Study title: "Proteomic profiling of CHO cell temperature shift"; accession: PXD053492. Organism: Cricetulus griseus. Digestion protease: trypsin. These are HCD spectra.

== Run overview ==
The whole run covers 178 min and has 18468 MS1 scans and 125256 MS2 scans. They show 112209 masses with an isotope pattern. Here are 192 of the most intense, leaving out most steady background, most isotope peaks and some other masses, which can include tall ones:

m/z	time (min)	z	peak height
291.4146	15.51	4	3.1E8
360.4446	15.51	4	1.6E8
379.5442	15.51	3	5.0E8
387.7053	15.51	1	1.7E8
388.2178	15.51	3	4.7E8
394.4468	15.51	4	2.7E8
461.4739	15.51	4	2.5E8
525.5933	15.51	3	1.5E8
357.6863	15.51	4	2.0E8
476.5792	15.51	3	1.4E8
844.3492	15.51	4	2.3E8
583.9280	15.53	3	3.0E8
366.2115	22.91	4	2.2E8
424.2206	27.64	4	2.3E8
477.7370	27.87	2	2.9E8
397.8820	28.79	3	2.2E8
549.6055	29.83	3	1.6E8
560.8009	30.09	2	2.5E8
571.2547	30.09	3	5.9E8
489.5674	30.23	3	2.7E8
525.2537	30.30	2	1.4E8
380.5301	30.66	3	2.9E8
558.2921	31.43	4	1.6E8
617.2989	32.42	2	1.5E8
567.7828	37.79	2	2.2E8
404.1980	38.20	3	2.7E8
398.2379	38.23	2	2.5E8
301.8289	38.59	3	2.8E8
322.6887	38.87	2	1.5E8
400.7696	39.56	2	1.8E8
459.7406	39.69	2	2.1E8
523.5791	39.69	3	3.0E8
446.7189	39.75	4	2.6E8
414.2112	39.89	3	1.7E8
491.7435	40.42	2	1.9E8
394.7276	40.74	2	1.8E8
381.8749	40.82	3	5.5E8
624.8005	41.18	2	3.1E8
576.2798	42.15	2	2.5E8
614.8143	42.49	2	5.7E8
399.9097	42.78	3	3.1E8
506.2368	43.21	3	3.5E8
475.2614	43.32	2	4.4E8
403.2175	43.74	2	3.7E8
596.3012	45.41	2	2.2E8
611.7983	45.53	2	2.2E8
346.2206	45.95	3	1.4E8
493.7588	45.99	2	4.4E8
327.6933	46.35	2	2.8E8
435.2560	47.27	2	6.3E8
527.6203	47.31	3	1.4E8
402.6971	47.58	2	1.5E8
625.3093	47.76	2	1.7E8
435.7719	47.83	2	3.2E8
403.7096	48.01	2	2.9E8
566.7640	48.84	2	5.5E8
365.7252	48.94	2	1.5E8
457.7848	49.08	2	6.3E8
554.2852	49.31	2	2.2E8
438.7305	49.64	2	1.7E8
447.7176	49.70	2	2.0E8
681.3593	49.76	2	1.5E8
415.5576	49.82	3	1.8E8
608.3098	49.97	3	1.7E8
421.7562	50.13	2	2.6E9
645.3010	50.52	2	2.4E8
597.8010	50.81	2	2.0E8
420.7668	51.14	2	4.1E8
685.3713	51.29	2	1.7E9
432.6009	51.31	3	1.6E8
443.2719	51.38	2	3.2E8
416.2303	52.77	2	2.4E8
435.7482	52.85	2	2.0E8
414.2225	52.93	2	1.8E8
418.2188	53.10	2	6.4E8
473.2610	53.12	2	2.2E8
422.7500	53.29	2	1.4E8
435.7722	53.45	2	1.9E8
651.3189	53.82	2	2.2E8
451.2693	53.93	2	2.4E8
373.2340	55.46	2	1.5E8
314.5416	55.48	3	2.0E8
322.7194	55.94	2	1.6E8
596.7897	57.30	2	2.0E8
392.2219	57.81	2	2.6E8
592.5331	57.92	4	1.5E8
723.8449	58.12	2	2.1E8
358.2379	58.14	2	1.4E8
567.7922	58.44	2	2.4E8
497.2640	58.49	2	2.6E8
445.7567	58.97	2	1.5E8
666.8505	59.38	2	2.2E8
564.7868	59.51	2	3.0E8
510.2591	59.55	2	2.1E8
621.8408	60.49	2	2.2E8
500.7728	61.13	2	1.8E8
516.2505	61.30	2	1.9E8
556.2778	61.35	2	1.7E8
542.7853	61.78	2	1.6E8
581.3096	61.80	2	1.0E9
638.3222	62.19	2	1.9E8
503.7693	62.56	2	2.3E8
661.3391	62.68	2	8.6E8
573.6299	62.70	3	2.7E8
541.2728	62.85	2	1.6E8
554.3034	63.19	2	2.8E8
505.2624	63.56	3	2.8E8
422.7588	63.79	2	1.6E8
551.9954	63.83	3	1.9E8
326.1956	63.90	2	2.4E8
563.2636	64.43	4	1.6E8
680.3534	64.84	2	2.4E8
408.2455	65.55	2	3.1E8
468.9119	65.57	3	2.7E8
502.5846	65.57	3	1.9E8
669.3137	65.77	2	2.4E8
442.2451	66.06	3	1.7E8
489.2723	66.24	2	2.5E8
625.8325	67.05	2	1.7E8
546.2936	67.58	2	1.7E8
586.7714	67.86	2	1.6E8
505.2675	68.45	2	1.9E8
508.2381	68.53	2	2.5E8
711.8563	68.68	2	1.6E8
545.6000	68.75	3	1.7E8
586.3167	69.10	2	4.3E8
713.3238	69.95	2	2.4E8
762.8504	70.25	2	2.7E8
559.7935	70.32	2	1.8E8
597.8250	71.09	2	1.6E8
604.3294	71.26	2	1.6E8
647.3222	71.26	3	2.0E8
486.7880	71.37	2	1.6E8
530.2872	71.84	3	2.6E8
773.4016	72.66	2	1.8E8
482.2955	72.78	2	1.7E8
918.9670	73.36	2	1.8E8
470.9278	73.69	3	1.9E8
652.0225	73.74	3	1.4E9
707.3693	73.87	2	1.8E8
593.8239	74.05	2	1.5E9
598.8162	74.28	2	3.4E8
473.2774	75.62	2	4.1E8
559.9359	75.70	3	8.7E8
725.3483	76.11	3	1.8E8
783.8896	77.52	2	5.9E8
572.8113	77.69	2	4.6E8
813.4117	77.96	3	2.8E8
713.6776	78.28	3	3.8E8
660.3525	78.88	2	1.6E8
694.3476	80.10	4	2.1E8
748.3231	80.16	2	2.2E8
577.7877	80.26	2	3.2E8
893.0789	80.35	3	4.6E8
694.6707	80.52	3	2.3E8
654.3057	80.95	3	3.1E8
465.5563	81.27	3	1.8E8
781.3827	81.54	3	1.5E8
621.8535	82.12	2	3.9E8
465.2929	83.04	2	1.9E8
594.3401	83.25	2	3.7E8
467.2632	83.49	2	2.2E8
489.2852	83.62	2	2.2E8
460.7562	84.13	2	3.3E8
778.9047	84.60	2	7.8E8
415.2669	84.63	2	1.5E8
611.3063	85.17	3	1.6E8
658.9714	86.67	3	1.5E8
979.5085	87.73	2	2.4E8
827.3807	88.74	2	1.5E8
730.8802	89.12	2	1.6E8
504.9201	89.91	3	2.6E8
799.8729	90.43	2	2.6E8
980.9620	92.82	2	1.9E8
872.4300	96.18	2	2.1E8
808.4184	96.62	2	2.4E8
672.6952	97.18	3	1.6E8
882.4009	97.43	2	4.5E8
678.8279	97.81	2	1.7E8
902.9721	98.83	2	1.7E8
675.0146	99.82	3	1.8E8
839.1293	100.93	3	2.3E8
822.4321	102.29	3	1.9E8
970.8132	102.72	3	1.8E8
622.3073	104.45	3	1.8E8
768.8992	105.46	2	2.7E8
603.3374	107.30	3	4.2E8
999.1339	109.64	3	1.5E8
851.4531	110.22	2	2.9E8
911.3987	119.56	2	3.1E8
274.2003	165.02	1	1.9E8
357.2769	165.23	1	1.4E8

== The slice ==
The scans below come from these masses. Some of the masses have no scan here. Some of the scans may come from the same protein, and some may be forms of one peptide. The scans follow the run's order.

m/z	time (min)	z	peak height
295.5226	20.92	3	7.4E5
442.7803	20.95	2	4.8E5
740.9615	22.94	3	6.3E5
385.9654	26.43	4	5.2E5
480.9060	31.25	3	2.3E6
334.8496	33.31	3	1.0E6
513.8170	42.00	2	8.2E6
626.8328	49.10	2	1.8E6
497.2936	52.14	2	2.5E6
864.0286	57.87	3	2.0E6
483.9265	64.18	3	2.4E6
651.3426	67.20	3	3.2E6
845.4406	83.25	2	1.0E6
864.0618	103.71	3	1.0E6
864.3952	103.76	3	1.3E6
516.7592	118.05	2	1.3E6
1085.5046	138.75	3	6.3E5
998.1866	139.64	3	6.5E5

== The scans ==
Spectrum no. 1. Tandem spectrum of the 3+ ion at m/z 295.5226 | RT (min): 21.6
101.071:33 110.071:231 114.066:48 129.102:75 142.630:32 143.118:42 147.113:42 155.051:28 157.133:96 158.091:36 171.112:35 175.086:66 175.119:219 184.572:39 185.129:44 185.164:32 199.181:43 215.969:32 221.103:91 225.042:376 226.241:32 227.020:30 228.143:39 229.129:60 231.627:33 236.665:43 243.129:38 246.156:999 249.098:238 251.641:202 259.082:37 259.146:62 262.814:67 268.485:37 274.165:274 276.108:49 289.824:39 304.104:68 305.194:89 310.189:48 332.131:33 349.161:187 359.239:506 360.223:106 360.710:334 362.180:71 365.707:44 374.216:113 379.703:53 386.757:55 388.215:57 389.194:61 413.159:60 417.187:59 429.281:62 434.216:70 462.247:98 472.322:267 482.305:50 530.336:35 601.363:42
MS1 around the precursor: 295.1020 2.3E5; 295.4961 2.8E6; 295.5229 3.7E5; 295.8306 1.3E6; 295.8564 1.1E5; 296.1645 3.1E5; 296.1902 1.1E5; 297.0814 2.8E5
Candidates:
* ALDILLAR, 0.98
Protein: E3 ubiquitin-protein ligase TRIM71 (Trim71, A0A8C2N4P6)
Marked peaks: 175.119 is y1, 246.156 is y2, 359.239 is y3, 472.322 is y4, 236.665 is y4++, 185.129 is b2, 158.091 is y1-NH3, 229.129 is y2-NH3, 157.133 is a2

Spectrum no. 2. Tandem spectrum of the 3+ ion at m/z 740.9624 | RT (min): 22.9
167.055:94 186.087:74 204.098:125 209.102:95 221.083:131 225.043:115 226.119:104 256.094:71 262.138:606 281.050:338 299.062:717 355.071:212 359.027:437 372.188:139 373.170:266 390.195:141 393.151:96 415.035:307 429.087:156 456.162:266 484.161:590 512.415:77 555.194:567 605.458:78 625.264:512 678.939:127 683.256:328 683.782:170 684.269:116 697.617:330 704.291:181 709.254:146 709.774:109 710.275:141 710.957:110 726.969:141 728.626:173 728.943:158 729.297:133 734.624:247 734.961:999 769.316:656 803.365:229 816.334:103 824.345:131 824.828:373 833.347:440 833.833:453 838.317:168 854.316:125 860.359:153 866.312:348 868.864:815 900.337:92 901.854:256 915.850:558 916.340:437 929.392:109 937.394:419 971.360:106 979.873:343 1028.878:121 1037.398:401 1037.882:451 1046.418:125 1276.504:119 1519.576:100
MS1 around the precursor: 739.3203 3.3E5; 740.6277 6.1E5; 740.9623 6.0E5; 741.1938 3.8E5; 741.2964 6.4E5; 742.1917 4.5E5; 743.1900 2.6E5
Candidates:
* [Carbamyl]-SGC[Carbamidomethyl]HAQGNC[Carbamidomethyl]C[Carbamidomethyl]SRPC[Carbamidomethyl]GVQDK, 0.60
Protein: Methylthioribulose-1-phosphate dehydratase (Apip, G3GYY9), if the peptide is right
Marked peaks: 262.138 is y2, 390.195 is y3, 803.365 is y7, 683.782 is y11++, 769.316 is y13++, 833.347 is y14++, 868.864 is y15++, 937.394 is y16++, 625.264 is y16+++, 697.617 is y18+++, 916.340 is b16++, 1037.882 is b18++, 372.188 is y3-H2O, 373.170 is y3-NH3, 824.345 is y14-H2O++, 824.828 is y14-NH3++, 1037.398 is y18-NH3++, 971.360 is b17-H2O++, 1028.878 is b18-H2O++, 734.961 is parent-H2O+++, 186.087 is internal-QG, 209.102 is internal-HA

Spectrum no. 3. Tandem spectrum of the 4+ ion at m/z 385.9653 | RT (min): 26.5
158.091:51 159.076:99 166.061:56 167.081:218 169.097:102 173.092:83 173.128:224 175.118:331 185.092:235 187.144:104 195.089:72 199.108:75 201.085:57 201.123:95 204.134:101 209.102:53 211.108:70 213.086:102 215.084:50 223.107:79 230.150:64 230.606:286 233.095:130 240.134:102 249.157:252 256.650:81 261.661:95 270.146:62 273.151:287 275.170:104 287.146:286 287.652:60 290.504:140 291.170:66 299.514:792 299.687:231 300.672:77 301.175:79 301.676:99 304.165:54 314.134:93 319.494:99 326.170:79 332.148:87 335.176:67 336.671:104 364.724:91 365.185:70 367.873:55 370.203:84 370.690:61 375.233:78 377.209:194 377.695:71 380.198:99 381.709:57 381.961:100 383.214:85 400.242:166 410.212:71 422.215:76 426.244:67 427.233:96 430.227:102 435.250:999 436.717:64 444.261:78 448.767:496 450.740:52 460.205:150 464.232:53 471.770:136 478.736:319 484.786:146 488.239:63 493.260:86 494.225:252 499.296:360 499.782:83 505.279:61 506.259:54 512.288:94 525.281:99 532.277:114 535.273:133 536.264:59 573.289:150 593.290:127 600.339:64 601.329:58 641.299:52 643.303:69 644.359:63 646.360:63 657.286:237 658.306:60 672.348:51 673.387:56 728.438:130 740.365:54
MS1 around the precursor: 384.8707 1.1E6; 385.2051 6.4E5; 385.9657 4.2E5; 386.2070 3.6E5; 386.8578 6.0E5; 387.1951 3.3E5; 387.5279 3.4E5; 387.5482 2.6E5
Candidates:
* HGHQLVPSASVRPR, 0.90
Protein: Alanine--tRNA ligase (AARS, A0A8C2LLN4)
Marked peaks: 175.118 is y1, 435.250 is y8++, 290.504 is y8+++, 484.786 is y9++, 195.089 is b2, 332.148 is b3, 460.205 is b4, 230.606 is b4++, 573.289 is b5, 287.146 is b5++, 672.348 is b6, 158.091 is y1-NH3, 426.244 is y8-H2O++, 314.134 is b3-H2O, 644.359 is a6, 381.709 is parent-NH3++++, 381.961 is parent-NH3++++ 13C

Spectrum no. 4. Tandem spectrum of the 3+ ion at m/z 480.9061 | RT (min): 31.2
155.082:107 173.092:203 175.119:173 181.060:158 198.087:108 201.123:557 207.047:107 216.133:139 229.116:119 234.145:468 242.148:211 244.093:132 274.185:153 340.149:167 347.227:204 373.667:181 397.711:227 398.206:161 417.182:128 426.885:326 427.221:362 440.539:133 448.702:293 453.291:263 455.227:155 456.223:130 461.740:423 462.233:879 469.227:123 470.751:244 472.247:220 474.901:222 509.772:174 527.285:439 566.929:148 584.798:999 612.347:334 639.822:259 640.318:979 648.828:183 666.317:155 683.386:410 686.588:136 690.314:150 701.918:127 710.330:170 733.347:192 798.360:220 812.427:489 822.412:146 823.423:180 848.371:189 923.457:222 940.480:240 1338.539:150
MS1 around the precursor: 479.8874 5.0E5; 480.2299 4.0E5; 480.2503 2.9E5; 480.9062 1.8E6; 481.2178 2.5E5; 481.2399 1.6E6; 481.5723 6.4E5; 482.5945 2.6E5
Candidates:
* GSQDLQEAHQLSK, 0.99
Protein: Alanine--tRNA ligase (AARS, A0A8C2LLN4)
Marked peaks: 234.145 is y2, 347.227 is y3, 612.347 is y5, 683.386 is y6, 812.427 is y7, 940.480 is y8, 470.751 is y8++, 527.285 is y9++, 584.798 is y10++, 648.828 is y11++, 216.133 is y2-H2O, 397.711 is y7-H2O++, 398.206 is y7-NH3++, 923.457 is y8-NH3, 461.740 is y8-H2O++, 462.233 is y8-NH3++, 639.822 is y11-H2O++, 640.318 is y11-NH3++, 474.901 is parent-H2O+++, 201.123 is internal-LS, 229.116 is internal-DL, 242.148 is internal-LQ, 244.093 is internal-QD

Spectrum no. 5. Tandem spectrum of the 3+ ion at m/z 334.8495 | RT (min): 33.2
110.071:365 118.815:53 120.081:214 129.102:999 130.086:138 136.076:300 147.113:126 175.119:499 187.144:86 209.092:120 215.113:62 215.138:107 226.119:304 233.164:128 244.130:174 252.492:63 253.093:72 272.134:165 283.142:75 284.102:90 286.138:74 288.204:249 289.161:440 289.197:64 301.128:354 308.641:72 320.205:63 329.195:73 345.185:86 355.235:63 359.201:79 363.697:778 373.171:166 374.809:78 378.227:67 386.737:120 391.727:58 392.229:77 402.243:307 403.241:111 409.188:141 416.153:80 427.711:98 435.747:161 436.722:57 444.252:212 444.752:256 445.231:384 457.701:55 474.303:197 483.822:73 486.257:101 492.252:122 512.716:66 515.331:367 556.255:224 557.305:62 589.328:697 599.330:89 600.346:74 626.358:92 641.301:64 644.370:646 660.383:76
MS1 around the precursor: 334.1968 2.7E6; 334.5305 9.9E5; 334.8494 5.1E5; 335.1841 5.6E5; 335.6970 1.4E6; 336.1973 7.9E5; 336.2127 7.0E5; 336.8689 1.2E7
Candidates:
* IYHDSVLR, 0.99
Protein: Arpin (LOC100753100, A0A8C2MW47)
Marked peaks: 175.119 is y1, 288.204 is y2, 474.303 is y4, 589.328 is y5, 363.697 is y6++, 445.231 is y7++, 308.641 is b5++, 436.722 is y7-NH3++, 110.071 is H immonium, 136.076 is Y immonium
Probably mixed in: IDKELINR/3 at m/z 334.20, with 289.161 is y2, 402.243 is y3, 486.257 is b4, 515.331 is y4, 644.370 is y5

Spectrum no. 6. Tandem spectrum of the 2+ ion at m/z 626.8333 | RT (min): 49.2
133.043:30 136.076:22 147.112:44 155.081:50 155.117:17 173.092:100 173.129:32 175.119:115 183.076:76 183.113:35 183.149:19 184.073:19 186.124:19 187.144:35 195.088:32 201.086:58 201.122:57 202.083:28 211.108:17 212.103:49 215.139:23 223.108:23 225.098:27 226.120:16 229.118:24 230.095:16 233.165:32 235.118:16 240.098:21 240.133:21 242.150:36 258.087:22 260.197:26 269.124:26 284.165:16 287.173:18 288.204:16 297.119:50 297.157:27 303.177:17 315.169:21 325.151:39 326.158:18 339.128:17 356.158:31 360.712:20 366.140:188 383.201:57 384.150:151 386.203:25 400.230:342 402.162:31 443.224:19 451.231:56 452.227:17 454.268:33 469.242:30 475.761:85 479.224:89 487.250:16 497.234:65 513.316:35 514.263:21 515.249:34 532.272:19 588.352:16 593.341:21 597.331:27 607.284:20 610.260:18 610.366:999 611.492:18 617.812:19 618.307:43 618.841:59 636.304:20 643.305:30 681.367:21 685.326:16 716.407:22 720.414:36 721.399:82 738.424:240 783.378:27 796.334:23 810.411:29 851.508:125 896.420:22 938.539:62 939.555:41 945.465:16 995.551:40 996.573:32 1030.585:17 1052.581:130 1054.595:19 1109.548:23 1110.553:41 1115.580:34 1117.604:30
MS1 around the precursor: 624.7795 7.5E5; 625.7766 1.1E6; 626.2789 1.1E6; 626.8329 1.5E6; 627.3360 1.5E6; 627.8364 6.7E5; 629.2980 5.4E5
Candidates:
* EAGGSLQPLPQR, 0.99
Protein: Alanine--tRNA ligase (AARS, A0A8C2LLN4)
Marked peaks: 175.119 is y1, 303.177 is y2, 400.230 is y3, 513.316 is y4, 610.366 is y5, 738.424 is y6, 851.508 is y7, 938.539 is y8, 1052.581 is y10, 201.086 is b2, 402.162 is b5, 515.249 is b6, 643.305 is b7, 383.201 is y3-NH3, 593.341 is y5-NH3, 721.399 is y6-NH3, 183.076 is b2-H2O, 240.098 is b3-H2O, 297.119 is b4-H2O, 384.150 is b5-H2O, 497.234 is b6-H2O, 173.092 is a2, 487.250 is a6, 173.129 is internal-SL-CO, 183.113 is internal-SL-H2O, 184.073 is internal-GGS-H2O, 201.122 is internal-SL, 202.083 is internal-GGS, 226.120 is internal-QP, 242.150 is internal-LQ, 386.203 is internal-GSLQ

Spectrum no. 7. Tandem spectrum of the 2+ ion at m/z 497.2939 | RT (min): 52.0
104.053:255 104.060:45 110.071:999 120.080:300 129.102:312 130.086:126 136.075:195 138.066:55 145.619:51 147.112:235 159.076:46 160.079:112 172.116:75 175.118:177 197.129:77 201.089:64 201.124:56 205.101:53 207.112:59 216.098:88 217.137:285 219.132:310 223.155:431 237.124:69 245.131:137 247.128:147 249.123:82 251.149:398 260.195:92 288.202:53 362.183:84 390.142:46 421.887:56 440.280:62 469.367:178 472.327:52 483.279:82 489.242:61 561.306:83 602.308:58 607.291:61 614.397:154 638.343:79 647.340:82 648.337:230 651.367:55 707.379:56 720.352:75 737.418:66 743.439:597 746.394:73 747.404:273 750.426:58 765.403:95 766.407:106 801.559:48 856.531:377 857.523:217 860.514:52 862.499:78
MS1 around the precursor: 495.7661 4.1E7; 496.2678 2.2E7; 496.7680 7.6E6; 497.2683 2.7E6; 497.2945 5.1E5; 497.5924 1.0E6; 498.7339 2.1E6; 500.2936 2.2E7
Candidates:
* HLEAAALLR, 0.99
Protein: tRNA (adenine(58)-N(1))-methyltransferase non-catalytic subunit TRM6 (Trmt6, G3GSC9)
Marked peaks: 175.118 is y1, 288.202 is y2, 472.327 is y4, 614.397 is y6, 743.439 is y7, 856.531 is y8, 251.149 is b2, 362.183 is b3-H2O, 223.155 is a2, 110.071 is H immonium

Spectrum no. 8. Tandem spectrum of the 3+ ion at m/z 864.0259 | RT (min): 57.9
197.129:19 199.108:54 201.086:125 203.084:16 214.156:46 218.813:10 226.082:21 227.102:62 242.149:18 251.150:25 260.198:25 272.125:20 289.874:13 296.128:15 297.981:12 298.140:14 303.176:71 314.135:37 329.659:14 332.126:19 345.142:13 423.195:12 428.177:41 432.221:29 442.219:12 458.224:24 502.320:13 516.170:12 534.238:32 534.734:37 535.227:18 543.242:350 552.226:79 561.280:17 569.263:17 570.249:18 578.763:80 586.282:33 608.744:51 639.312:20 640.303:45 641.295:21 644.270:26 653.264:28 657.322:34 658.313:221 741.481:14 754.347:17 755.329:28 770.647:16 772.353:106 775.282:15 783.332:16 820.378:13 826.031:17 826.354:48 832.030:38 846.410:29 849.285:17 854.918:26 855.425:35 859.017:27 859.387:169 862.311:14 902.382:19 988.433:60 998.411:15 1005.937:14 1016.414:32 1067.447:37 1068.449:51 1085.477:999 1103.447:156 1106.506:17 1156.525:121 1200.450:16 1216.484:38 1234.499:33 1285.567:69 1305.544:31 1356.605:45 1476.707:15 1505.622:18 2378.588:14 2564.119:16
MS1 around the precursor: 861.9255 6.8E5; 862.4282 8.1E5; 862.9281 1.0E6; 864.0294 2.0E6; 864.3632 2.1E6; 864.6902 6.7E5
Candidates:
* QISEQADEDSMAEAPESNPEEQR, 0.99
Protein: tRNA (adenine(58)-N(1))-methyltransferase non-catalytic subunit TRM6 (Trmt6, G3GSC9)
Marked peaks: 303.176 is y2, 432.221 is y3, 658.313 is y5, 329.659 is y5++, 859.387 is y7, 988.433 is y8, 1085.477 is y9, 543.242 is y9++, 1156.525 is y10, 578.763 is y10++, 1285.567 is y11, 1356.605 is y12, 242.149 is b2, 458.224 is b4, 586.282 is b5, 657.322 is b6, 772.353 is b7, 1016.414 is b9, 1103.447 is b10, 1234.499 is b11, 1305.544 is b12, 1505.622 is b14, 272.125 is y4-H2O++, 641.295 is y5-NH3, 1068.449 is y9-NH3, 534.238 is y9-H2O++, 534.734 is y9-NH3++, 570.249 is y10-NH3++, 569.263 is b5-NH3, 639.312 is b6-H2O, 640.303 is b6-NH3, 754.347 is b7-H2O, 755.329 is b7-NH3, 998.411 is b9-H2O, 1216.484 is b11-H2O, 214.156 is a2, 199.108 is internal-PE-CO, 201.086 is internal-AE, 203.084 is internal-MA, 227.102 is internal-PE, 298.140 is internal-EAP, 314.135 is internal-PES, 332.126 is internal-MAE, 345.142 is internal-SEQ, 428.177 is internal-PESN

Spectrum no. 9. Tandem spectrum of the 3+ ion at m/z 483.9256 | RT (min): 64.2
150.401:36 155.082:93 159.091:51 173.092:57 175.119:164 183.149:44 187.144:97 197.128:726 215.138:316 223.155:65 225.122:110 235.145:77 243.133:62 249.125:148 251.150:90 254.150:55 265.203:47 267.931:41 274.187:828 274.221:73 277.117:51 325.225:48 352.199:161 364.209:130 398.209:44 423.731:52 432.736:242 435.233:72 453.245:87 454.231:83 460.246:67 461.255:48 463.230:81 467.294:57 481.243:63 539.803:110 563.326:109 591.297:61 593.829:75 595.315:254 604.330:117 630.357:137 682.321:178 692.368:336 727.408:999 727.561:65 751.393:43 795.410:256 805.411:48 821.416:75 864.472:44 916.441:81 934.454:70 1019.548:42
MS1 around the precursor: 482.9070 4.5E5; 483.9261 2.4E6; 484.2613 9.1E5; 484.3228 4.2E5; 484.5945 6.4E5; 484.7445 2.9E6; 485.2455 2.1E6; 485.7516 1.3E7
Candidates:
* ELETLHPGLADVR, 0.99
Protein: Molybdopterin synthase sulfur carrier subunit (Mocs2, A0A8C2QMN9)
Marked peaks: 175.119 is y1, 274.187 is y2, 460.246 is y4, 630.357 is y6, 727.408 is y7, 364.209 is y7++, 864.472 is y8, 432.736 is y8++, 539.803 is y10++, 604.330 is y11++, 243.133 is b2, 423.731 is y8-H2O++, 595.315 is y11-H2O++, 225.122 is b2-H2O, 215.138 is a2, 155.082 is internal-PG, 223.155 is internal-LH-CO, 251.150 is internal-LH, 352.199 is internal-TLH, 454.231 is internal-PGLAD, 481.243 is internal-ETLH

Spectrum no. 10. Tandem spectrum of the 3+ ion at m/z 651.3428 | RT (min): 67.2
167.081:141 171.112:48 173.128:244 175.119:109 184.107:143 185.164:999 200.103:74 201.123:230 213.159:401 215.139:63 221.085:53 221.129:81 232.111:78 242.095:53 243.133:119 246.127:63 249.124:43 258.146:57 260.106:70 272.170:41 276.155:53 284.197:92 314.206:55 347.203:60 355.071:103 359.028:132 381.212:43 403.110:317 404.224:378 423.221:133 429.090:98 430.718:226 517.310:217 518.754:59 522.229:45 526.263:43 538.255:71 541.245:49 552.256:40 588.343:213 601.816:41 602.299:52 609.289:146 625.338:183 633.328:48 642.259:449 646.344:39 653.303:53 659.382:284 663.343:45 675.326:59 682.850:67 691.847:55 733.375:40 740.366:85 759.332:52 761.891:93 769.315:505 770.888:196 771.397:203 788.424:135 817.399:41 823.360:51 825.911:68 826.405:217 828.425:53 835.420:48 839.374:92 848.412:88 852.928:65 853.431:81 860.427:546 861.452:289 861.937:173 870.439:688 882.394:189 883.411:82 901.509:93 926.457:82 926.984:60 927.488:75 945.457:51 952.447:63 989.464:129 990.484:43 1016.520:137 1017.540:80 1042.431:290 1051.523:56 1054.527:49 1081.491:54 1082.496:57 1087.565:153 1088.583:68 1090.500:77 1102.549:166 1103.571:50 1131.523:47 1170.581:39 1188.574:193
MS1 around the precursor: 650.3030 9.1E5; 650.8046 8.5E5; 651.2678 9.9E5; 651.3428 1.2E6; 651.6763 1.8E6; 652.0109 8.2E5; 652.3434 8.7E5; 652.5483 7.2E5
Candidates:
* VIAQGTGHTADLEAALGTAR, 0.99
Protein: Alanine--tRNA ligase (AARS, A0A8C2LLN4)
Marked peaks: 175.119 is y1, 347.203 is y3, 404.224 is y4, 517.310 is y5, 588.343 is y6, 659.382 is y7, 788.424 is y8, 901.509 is y9, 1016.520 is y10, 1087.565 is y11, 663.343 is y13++, 691.847 is y14++, 770.888 is y16++, 870.439 is y18++, 926.984 is y19++, 213.159 is b2, 284.197 is b3, 1051.523 is b11, 526.263 is b11++, 682.850 is b14++, 771.397 is y8-NH3, 733.375 is y15-H2O++, 761.891 is y16-H2O++, 825.911 is y17-H2O++, 826.405 is y17-NH3++, 861.937 is y18-NH3++, 848.412 is b9-NH3, 185.164 is a2, 171.112 is internal-LG, 200.103 is internal-AQ, 215.139 is internal-LE-CO, 243.133 is internal-LE, 927.488 is y19++ 13C
Probably mixed in: QMC[Carbamidomethyl]IC[Carbamidomethyl]ADFEK/2 at m/z 651.27, with 260.106 is b2, 276.155 is y2, 423.221 is y3, 609.289 is y5, 769.315 is y6, 1042.431 is y8

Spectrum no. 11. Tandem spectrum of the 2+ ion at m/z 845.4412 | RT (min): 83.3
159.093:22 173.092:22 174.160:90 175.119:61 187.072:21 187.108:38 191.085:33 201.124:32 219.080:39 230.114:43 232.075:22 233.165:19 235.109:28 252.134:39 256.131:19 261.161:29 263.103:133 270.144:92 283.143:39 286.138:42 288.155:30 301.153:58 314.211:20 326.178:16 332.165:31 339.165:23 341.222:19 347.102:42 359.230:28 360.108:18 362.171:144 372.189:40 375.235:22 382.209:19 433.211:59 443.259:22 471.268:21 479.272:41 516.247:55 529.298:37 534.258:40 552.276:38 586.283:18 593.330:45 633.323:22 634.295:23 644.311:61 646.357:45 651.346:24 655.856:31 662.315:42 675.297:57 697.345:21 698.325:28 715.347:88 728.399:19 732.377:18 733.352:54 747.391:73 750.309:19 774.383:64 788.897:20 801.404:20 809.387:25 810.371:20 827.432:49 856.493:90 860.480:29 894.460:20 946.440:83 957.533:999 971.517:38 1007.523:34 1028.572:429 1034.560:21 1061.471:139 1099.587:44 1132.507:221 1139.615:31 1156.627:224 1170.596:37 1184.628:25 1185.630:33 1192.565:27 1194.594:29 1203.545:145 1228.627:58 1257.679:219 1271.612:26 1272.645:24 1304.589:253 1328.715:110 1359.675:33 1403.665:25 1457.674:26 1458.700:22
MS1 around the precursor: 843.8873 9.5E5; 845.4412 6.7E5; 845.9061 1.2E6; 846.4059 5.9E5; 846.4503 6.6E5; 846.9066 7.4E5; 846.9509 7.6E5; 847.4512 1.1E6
Candidates:
* FDVATQAPLTTEQLR, 0.99
Protein: Alanine--tRNA ligase (AARS, A0A8C2LLN4)
Marked peaks: 175.119 is y1, 646.357 is y5, 747.391 is y6, 860.480 is y7, 957.533 is y8, 479.272 is y8++, 1028.572 is y9, 1156.627 is y10, 1257.679 is y11, 1328.715 is y12, 263.103 is b2, 362.171 is b3, 433.211 is b4, 534.258 is b5, 662.315 is b6, 733.352 is b7, 1139.615 is y10-NH3, 655.856 is y12-H2O++, 516.247 is b5-H2O, 644.311 is b6-H2O, 715.347 is b7-H2O, 235.109 is a2, 173.092 is internal-AT, 230.114 is internal-TQ, 283.143 is internal-ATQ-H2O, 286.138 is internal-DVA, 301.153 is internal-ATQ, 372.189 is internal-ATQA
Probably mixed in: SMLMEQDPDVAVTVR/2 at m/z 845.91, with 219.080 is b2, 332.165 is b3, 375.235 is y3, 856.493 is y8, 971.517 is y9

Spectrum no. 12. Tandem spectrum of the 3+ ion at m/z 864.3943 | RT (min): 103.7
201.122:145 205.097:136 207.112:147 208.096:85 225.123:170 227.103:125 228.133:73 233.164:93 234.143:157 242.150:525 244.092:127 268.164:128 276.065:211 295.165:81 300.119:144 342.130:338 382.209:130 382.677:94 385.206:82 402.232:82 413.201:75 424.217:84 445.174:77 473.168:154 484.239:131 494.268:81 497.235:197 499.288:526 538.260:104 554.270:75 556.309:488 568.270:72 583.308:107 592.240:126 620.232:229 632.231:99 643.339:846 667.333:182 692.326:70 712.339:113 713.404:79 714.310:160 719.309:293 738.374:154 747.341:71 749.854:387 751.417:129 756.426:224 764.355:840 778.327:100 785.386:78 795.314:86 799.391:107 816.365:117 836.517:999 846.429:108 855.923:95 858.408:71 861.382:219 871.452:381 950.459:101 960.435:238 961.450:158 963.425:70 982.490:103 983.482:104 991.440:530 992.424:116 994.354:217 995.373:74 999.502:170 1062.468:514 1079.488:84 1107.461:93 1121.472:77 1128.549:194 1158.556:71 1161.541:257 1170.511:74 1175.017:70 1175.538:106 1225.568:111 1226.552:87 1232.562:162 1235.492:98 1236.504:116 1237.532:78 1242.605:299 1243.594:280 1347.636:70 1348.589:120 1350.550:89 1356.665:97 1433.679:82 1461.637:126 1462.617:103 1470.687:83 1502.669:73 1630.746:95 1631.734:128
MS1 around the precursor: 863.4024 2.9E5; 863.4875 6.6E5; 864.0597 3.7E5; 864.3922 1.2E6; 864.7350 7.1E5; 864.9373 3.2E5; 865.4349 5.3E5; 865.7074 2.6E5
Candidates:
* IQPEDMFVC[Carbamidomethyl]DIN[Deamidated]EQDISGPPASK, 0.70
* IQPEDMFVC[Carbamidomethyl]DINEQDISGPPASK isolated at M+1, 0.25
Deamidation and a 13C precursor both add about 1 Da.
Protein: Methylthioribulose-1-phosphate dehydratase (Apip, G3GYY9)
Marked peaks (top candidate): 234.143 is y2, 402.232 is y4, 499.288 is y5, 556.309 is y6, 643.339 is y7, 756.426 is y8, 871.452 is y9, 999.502 is y10, 1128.549 is y11, 1243.594 is y12, 1356.665 is y13, 1631.734 is y15, 816.365 is y15++, 1062.468 is y19++, 242.150 is b2, 714.310 is b6, 861.382 is b7, 960.435 is b8, 1235.492 is b10, 1348.589 is b11, 385.206 is y4-NH3, 982.490 is y10-NH3, 1225.568 is y12-H2O, 1226.552 is y12-NH3, 225.123 is b2-NH3, 342.130 is internal-PED, 473.168 is internal-PEDM, 719.309 is internal-PEDMFV, 1236.504 is b10 13C

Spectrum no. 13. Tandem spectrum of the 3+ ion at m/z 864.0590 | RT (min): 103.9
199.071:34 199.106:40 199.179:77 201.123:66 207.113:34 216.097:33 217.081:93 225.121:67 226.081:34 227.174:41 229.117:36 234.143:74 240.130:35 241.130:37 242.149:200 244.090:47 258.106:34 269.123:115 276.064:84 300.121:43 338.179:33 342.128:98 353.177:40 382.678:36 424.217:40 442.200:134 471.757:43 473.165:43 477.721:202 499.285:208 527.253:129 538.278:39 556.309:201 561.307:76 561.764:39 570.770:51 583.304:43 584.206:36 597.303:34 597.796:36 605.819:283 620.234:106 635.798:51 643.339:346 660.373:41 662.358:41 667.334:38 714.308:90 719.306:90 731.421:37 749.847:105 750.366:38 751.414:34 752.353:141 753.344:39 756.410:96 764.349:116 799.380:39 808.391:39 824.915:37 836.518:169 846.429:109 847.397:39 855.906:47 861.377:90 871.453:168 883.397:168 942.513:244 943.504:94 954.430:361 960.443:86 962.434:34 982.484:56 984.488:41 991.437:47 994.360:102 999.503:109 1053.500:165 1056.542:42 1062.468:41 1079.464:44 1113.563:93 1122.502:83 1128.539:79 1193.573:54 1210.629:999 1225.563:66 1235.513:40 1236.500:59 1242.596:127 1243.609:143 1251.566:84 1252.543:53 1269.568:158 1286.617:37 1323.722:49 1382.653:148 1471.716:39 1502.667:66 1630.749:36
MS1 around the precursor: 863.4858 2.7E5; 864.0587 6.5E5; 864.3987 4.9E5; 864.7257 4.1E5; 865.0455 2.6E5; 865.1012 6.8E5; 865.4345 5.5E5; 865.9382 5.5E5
Candidates:
* IQPEDMFVC[Carbamidomethyl]DINEQDISGPPASK, 0.99
Protein: Methylthioribulose-1-phosphate dehydratase (Apip, G3GYY9)
Marked peaks: 234.143 is y2, 499.285 is y5, 556.309 is y6, 643.339 is y7, 871.453 is y9, 999.503 is y10, 1128.539 is y11, 1242.596 is y12, 1630.749 is y15, 242.149 is b2, 714.308 is b6, 861.377 is b7, 960.443 is b8, 1235.513 is b10, 982.484 is y10-NH3, 1225.563 is y12-NH3, 225.121 is b2-NH3, 342.128 is internal-PED, 473.165 is internal-PEDM, 620.234 is internal-PEDMF, 719.306 is internal-PEDMFV, 1243.609 is y12 13C
Probably mixed in: HGLEVSEMAVSELPGNPNAVWTVR/3 at m/z 864.76, with 731.421 is y6, 752.353 is b7, 883.397 is b8, 942.513 is y8, 954.430 is b9, 1053.500 is b10, 1210.629 is y11, 1269.568 is b12, 1382.653 is b13

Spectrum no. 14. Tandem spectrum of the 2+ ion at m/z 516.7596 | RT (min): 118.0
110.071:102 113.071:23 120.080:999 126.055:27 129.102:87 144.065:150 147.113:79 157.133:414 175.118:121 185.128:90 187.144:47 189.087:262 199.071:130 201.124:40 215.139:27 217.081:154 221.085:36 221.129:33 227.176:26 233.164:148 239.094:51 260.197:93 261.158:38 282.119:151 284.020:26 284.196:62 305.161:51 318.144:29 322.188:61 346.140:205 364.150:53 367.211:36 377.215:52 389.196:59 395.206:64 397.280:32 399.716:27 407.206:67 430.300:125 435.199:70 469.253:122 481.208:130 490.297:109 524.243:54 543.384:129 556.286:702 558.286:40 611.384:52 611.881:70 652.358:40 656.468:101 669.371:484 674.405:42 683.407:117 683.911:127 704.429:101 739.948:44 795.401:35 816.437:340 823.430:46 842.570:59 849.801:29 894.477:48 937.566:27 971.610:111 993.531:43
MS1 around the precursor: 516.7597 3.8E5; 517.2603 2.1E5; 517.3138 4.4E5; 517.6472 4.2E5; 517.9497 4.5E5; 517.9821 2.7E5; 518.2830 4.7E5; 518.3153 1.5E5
Candidates:
* DTFLSFFR, 0.99
Protein: Alanine--tRNA ligase (AARS, A0A8C2LLN4)
Marked peaks: 175.118 is y1, 322.188 is y2, 469.253 is y3, 556.286 is y4, 669.371 is y5, 816.437 is y6, 217.081 is b2, 364.150 is b3, 305.161 is y2-NH3, 399.716 is y6-H2O++, 199.071 is b2-H2O, 346.140 is b3-H2O, 189.087 is a2, 201.124 is internal-LS, 233.164 is internal-FL-CO, 261.158 is internal-FL, 120.080 is F immonium

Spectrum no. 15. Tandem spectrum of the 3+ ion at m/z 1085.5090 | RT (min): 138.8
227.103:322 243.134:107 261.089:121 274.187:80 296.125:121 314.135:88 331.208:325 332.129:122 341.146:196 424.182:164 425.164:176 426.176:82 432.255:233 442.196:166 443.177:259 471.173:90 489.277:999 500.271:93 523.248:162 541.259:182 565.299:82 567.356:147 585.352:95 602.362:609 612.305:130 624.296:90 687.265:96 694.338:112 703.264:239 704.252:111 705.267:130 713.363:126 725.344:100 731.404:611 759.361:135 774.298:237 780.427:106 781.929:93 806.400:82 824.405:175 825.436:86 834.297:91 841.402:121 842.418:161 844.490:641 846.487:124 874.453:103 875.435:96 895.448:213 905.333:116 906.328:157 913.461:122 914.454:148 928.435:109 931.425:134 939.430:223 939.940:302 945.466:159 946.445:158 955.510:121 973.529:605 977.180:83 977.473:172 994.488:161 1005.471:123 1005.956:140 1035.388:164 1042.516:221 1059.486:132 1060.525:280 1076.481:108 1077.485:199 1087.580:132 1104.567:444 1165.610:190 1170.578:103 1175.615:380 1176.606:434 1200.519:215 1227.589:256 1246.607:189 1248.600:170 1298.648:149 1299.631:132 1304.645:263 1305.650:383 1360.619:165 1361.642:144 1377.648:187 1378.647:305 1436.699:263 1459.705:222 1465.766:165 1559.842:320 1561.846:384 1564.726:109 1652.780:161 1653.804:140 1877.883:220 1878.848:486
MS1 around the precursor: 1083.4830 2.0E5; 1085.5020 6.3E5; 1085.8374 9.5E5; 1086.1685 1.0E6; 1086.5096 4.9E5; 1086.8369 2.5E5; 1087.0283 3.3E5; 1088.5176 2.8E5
Candidates:
* SLTPDQTVAFWMPESEMEAMELELGTGVR, 0.99
Protein: Arpin (LOC100753100, A0A8C2MW47)
Marked peaks: 274.187 is y2, 331.208 is y3, 432.255 is y4, 489.277 is y5, 602.362 is y6, 731.404 is y7, 844.490 is y8, 973.529 is y9, 1104.567 is y10, 1175.615 is y11, 1304.645 is y12, 1564.726 is y14, 939.430 is y17++, 842.418 is b8, 913.461 is b9, 1060.525 is b10, 1246.607 is b11, 1377.648 is b12, 955.510 is y9-H2O, 624.296 is b6-H2O, 725.344 is b7-H2O, 824.405 is b8-H2O, 895.448 is b9-H2O, 1042.516 is b10-H2O, 1360.619 is b12-NH3, 296.125 is internal-TPD-H2O, 314.135 is internal-TPD, 332.129 is internal-MEA, 341.146 is internal-PDQ, 443.177 is internal-PESE, 541.259 is internal-PDQTV, 1305.650 is y12 13C, 1378.647 is b12 13C

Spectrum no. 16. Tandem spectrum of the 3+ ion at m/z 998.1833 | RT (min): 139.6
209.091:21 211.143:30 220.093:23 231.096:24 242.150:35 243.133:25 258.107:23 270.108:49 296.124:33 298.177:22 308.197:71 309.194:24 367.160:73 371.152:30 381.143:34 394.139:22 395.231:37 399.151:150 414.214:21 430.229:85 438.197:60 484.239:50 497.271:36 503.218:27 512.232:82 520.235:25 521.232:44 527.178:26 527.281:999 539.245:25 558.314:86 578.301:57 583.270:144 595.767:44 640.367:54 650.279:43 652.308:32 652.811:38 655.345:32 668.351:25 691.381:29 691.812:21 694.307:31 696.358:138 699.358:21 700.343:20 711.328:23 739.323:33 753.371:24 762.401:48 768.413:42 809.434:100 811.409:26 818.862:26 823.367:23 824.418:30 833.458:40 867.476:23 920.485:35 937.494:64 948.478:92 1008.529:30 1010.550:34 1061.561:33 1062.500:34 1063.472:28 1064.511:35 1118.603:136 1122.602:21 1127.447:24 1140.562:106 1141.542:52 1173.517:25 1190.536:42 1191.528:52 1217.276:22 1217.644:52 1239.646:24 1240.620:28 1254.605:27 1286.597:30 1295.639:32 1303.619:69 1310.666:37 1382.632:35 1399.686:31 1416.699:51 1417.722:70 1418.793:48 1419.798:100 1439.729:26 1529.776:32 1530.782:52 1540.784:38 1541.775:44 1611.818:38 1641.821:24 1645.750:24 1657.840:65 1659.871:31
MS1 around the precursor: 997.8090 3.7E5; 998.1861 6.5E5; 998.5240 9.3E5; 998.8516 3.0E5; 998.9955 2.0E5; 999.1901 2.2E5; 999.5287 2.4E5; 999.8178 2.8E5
Candidates:
* QEYVELGDQQLLLQPGDEIAIIPPISGG, 0.90
Protein: Molybdopterin synthase sulfur carrier subunit (Mocs2, A0A8C2QMN9)
Marked peaks: 220.093 is y3, 430.229 is y5, 527.281 is y6, 640.367 is y7, 258.107 is b2, 520.235 is b4, 1190.536 is b10, 1303.619 is b11, 1416.699 is b12, 1529.776 is b13, 1657.840 is b14, 503.218 is b4-NH3, 1173.517 is b10-NH3, 1286.597 is b11-NH3, 1399.686 is b12-NH3, 270.108 is internal-PGD, 298.177 is internal-PIS, 308.197 is internal-IPP, 395.231 is internal-PPIS, 399.151 is internal-PGDE, 512.232 is internal-PGDEI, 583.270 is internal-PGDEIA, 1530.782 is b13 13C

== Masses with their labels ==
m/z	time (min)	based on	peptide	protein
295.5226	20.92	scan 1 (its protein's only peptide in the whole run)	ALDILLAR	Trim71 (rests on one peptide)
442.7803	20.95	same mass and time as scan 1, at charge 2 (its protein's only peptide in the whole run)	ALDILLAR	Trim71 (rests on one peptide)
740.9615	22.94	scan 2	[Carbamyl]-SGC[Carbamidomethyl]HAQGNC[Carbamidomethyl]C[Carbamidomethyl]SRPC[Carbamidomethyl]GVQDK (uncertain)	Apip, if the peptide is right
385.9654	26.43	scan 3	HGHQLVPSASVRPR	AARS
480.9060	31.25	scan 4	GSQDLQEAHQLSK	AARS
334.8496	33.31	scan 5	IYHDSVLR	Arpin (A0A8C2MW47)
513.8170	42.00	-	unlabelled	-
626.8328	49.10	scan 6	EAGGSLQPLPQR	AARS
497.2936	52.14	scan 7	HLEAAALLR	Trmt6
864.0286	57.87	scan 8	QISEQADEDSMAEAPESNPEEQR	Trmt6
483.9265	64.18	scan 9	ELETLHPGLADVR	Mocs2
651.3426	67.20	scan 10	VIAQGTGHTADLEAALGTAR	AARS
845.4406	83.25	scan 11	FDVATQAPLTTEQLR	AARS
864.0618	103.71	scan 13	IQPEDMFVC[Carbamidomethyl]DINEQDISGPPASK	Apip
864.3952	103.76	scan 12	IQPEDMFVC[Carbamidomethyl]DIN[Deamidated]EQDISGPPASK (uncertain)	Apip
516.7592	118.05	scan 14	DTFLSFFR	AARS
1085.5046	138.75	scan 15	SLTPDQTVAFWMPESEMEAMELELGTGVR	Arpin (A0A8C2MW47)
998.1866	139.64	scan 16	QEYVELGDQQLLLQPGDEIAIIPPISGG	Mocs2

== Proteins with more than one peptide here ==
- Scans 3, 4, 6, 10, 11 and 14: 6 peptides of Alanine--tRNA ligase (AARS, A0A8C2LLN4). These scans cover residues 39-46, 49-62, 246-257, 659-673, 805-817 and 954-973 of its 980 residues.
- Scans 5 and 15: 2 peptides of Arpin (LOC100753100, A0A8C2MW47). These scans cover residues 4-11 and 131-159 of its 226 residues.
- Scans 7 and 8: 2 peptides of tRNA (adenine(58)-N(1))-methyltransferase non-catalytic subunit TRM6 (Trmt6, G3GSC9). These scans cover residues 296-318 and 356-364 of its 496 residues.
- Scans 9 and 16: 2 peptides of Molybdopterin synthase sulfur carrier subunit (Mocs2, A0A8C2QMN9). These scans cover residues 40-52 and 61-88 of its 88 residues.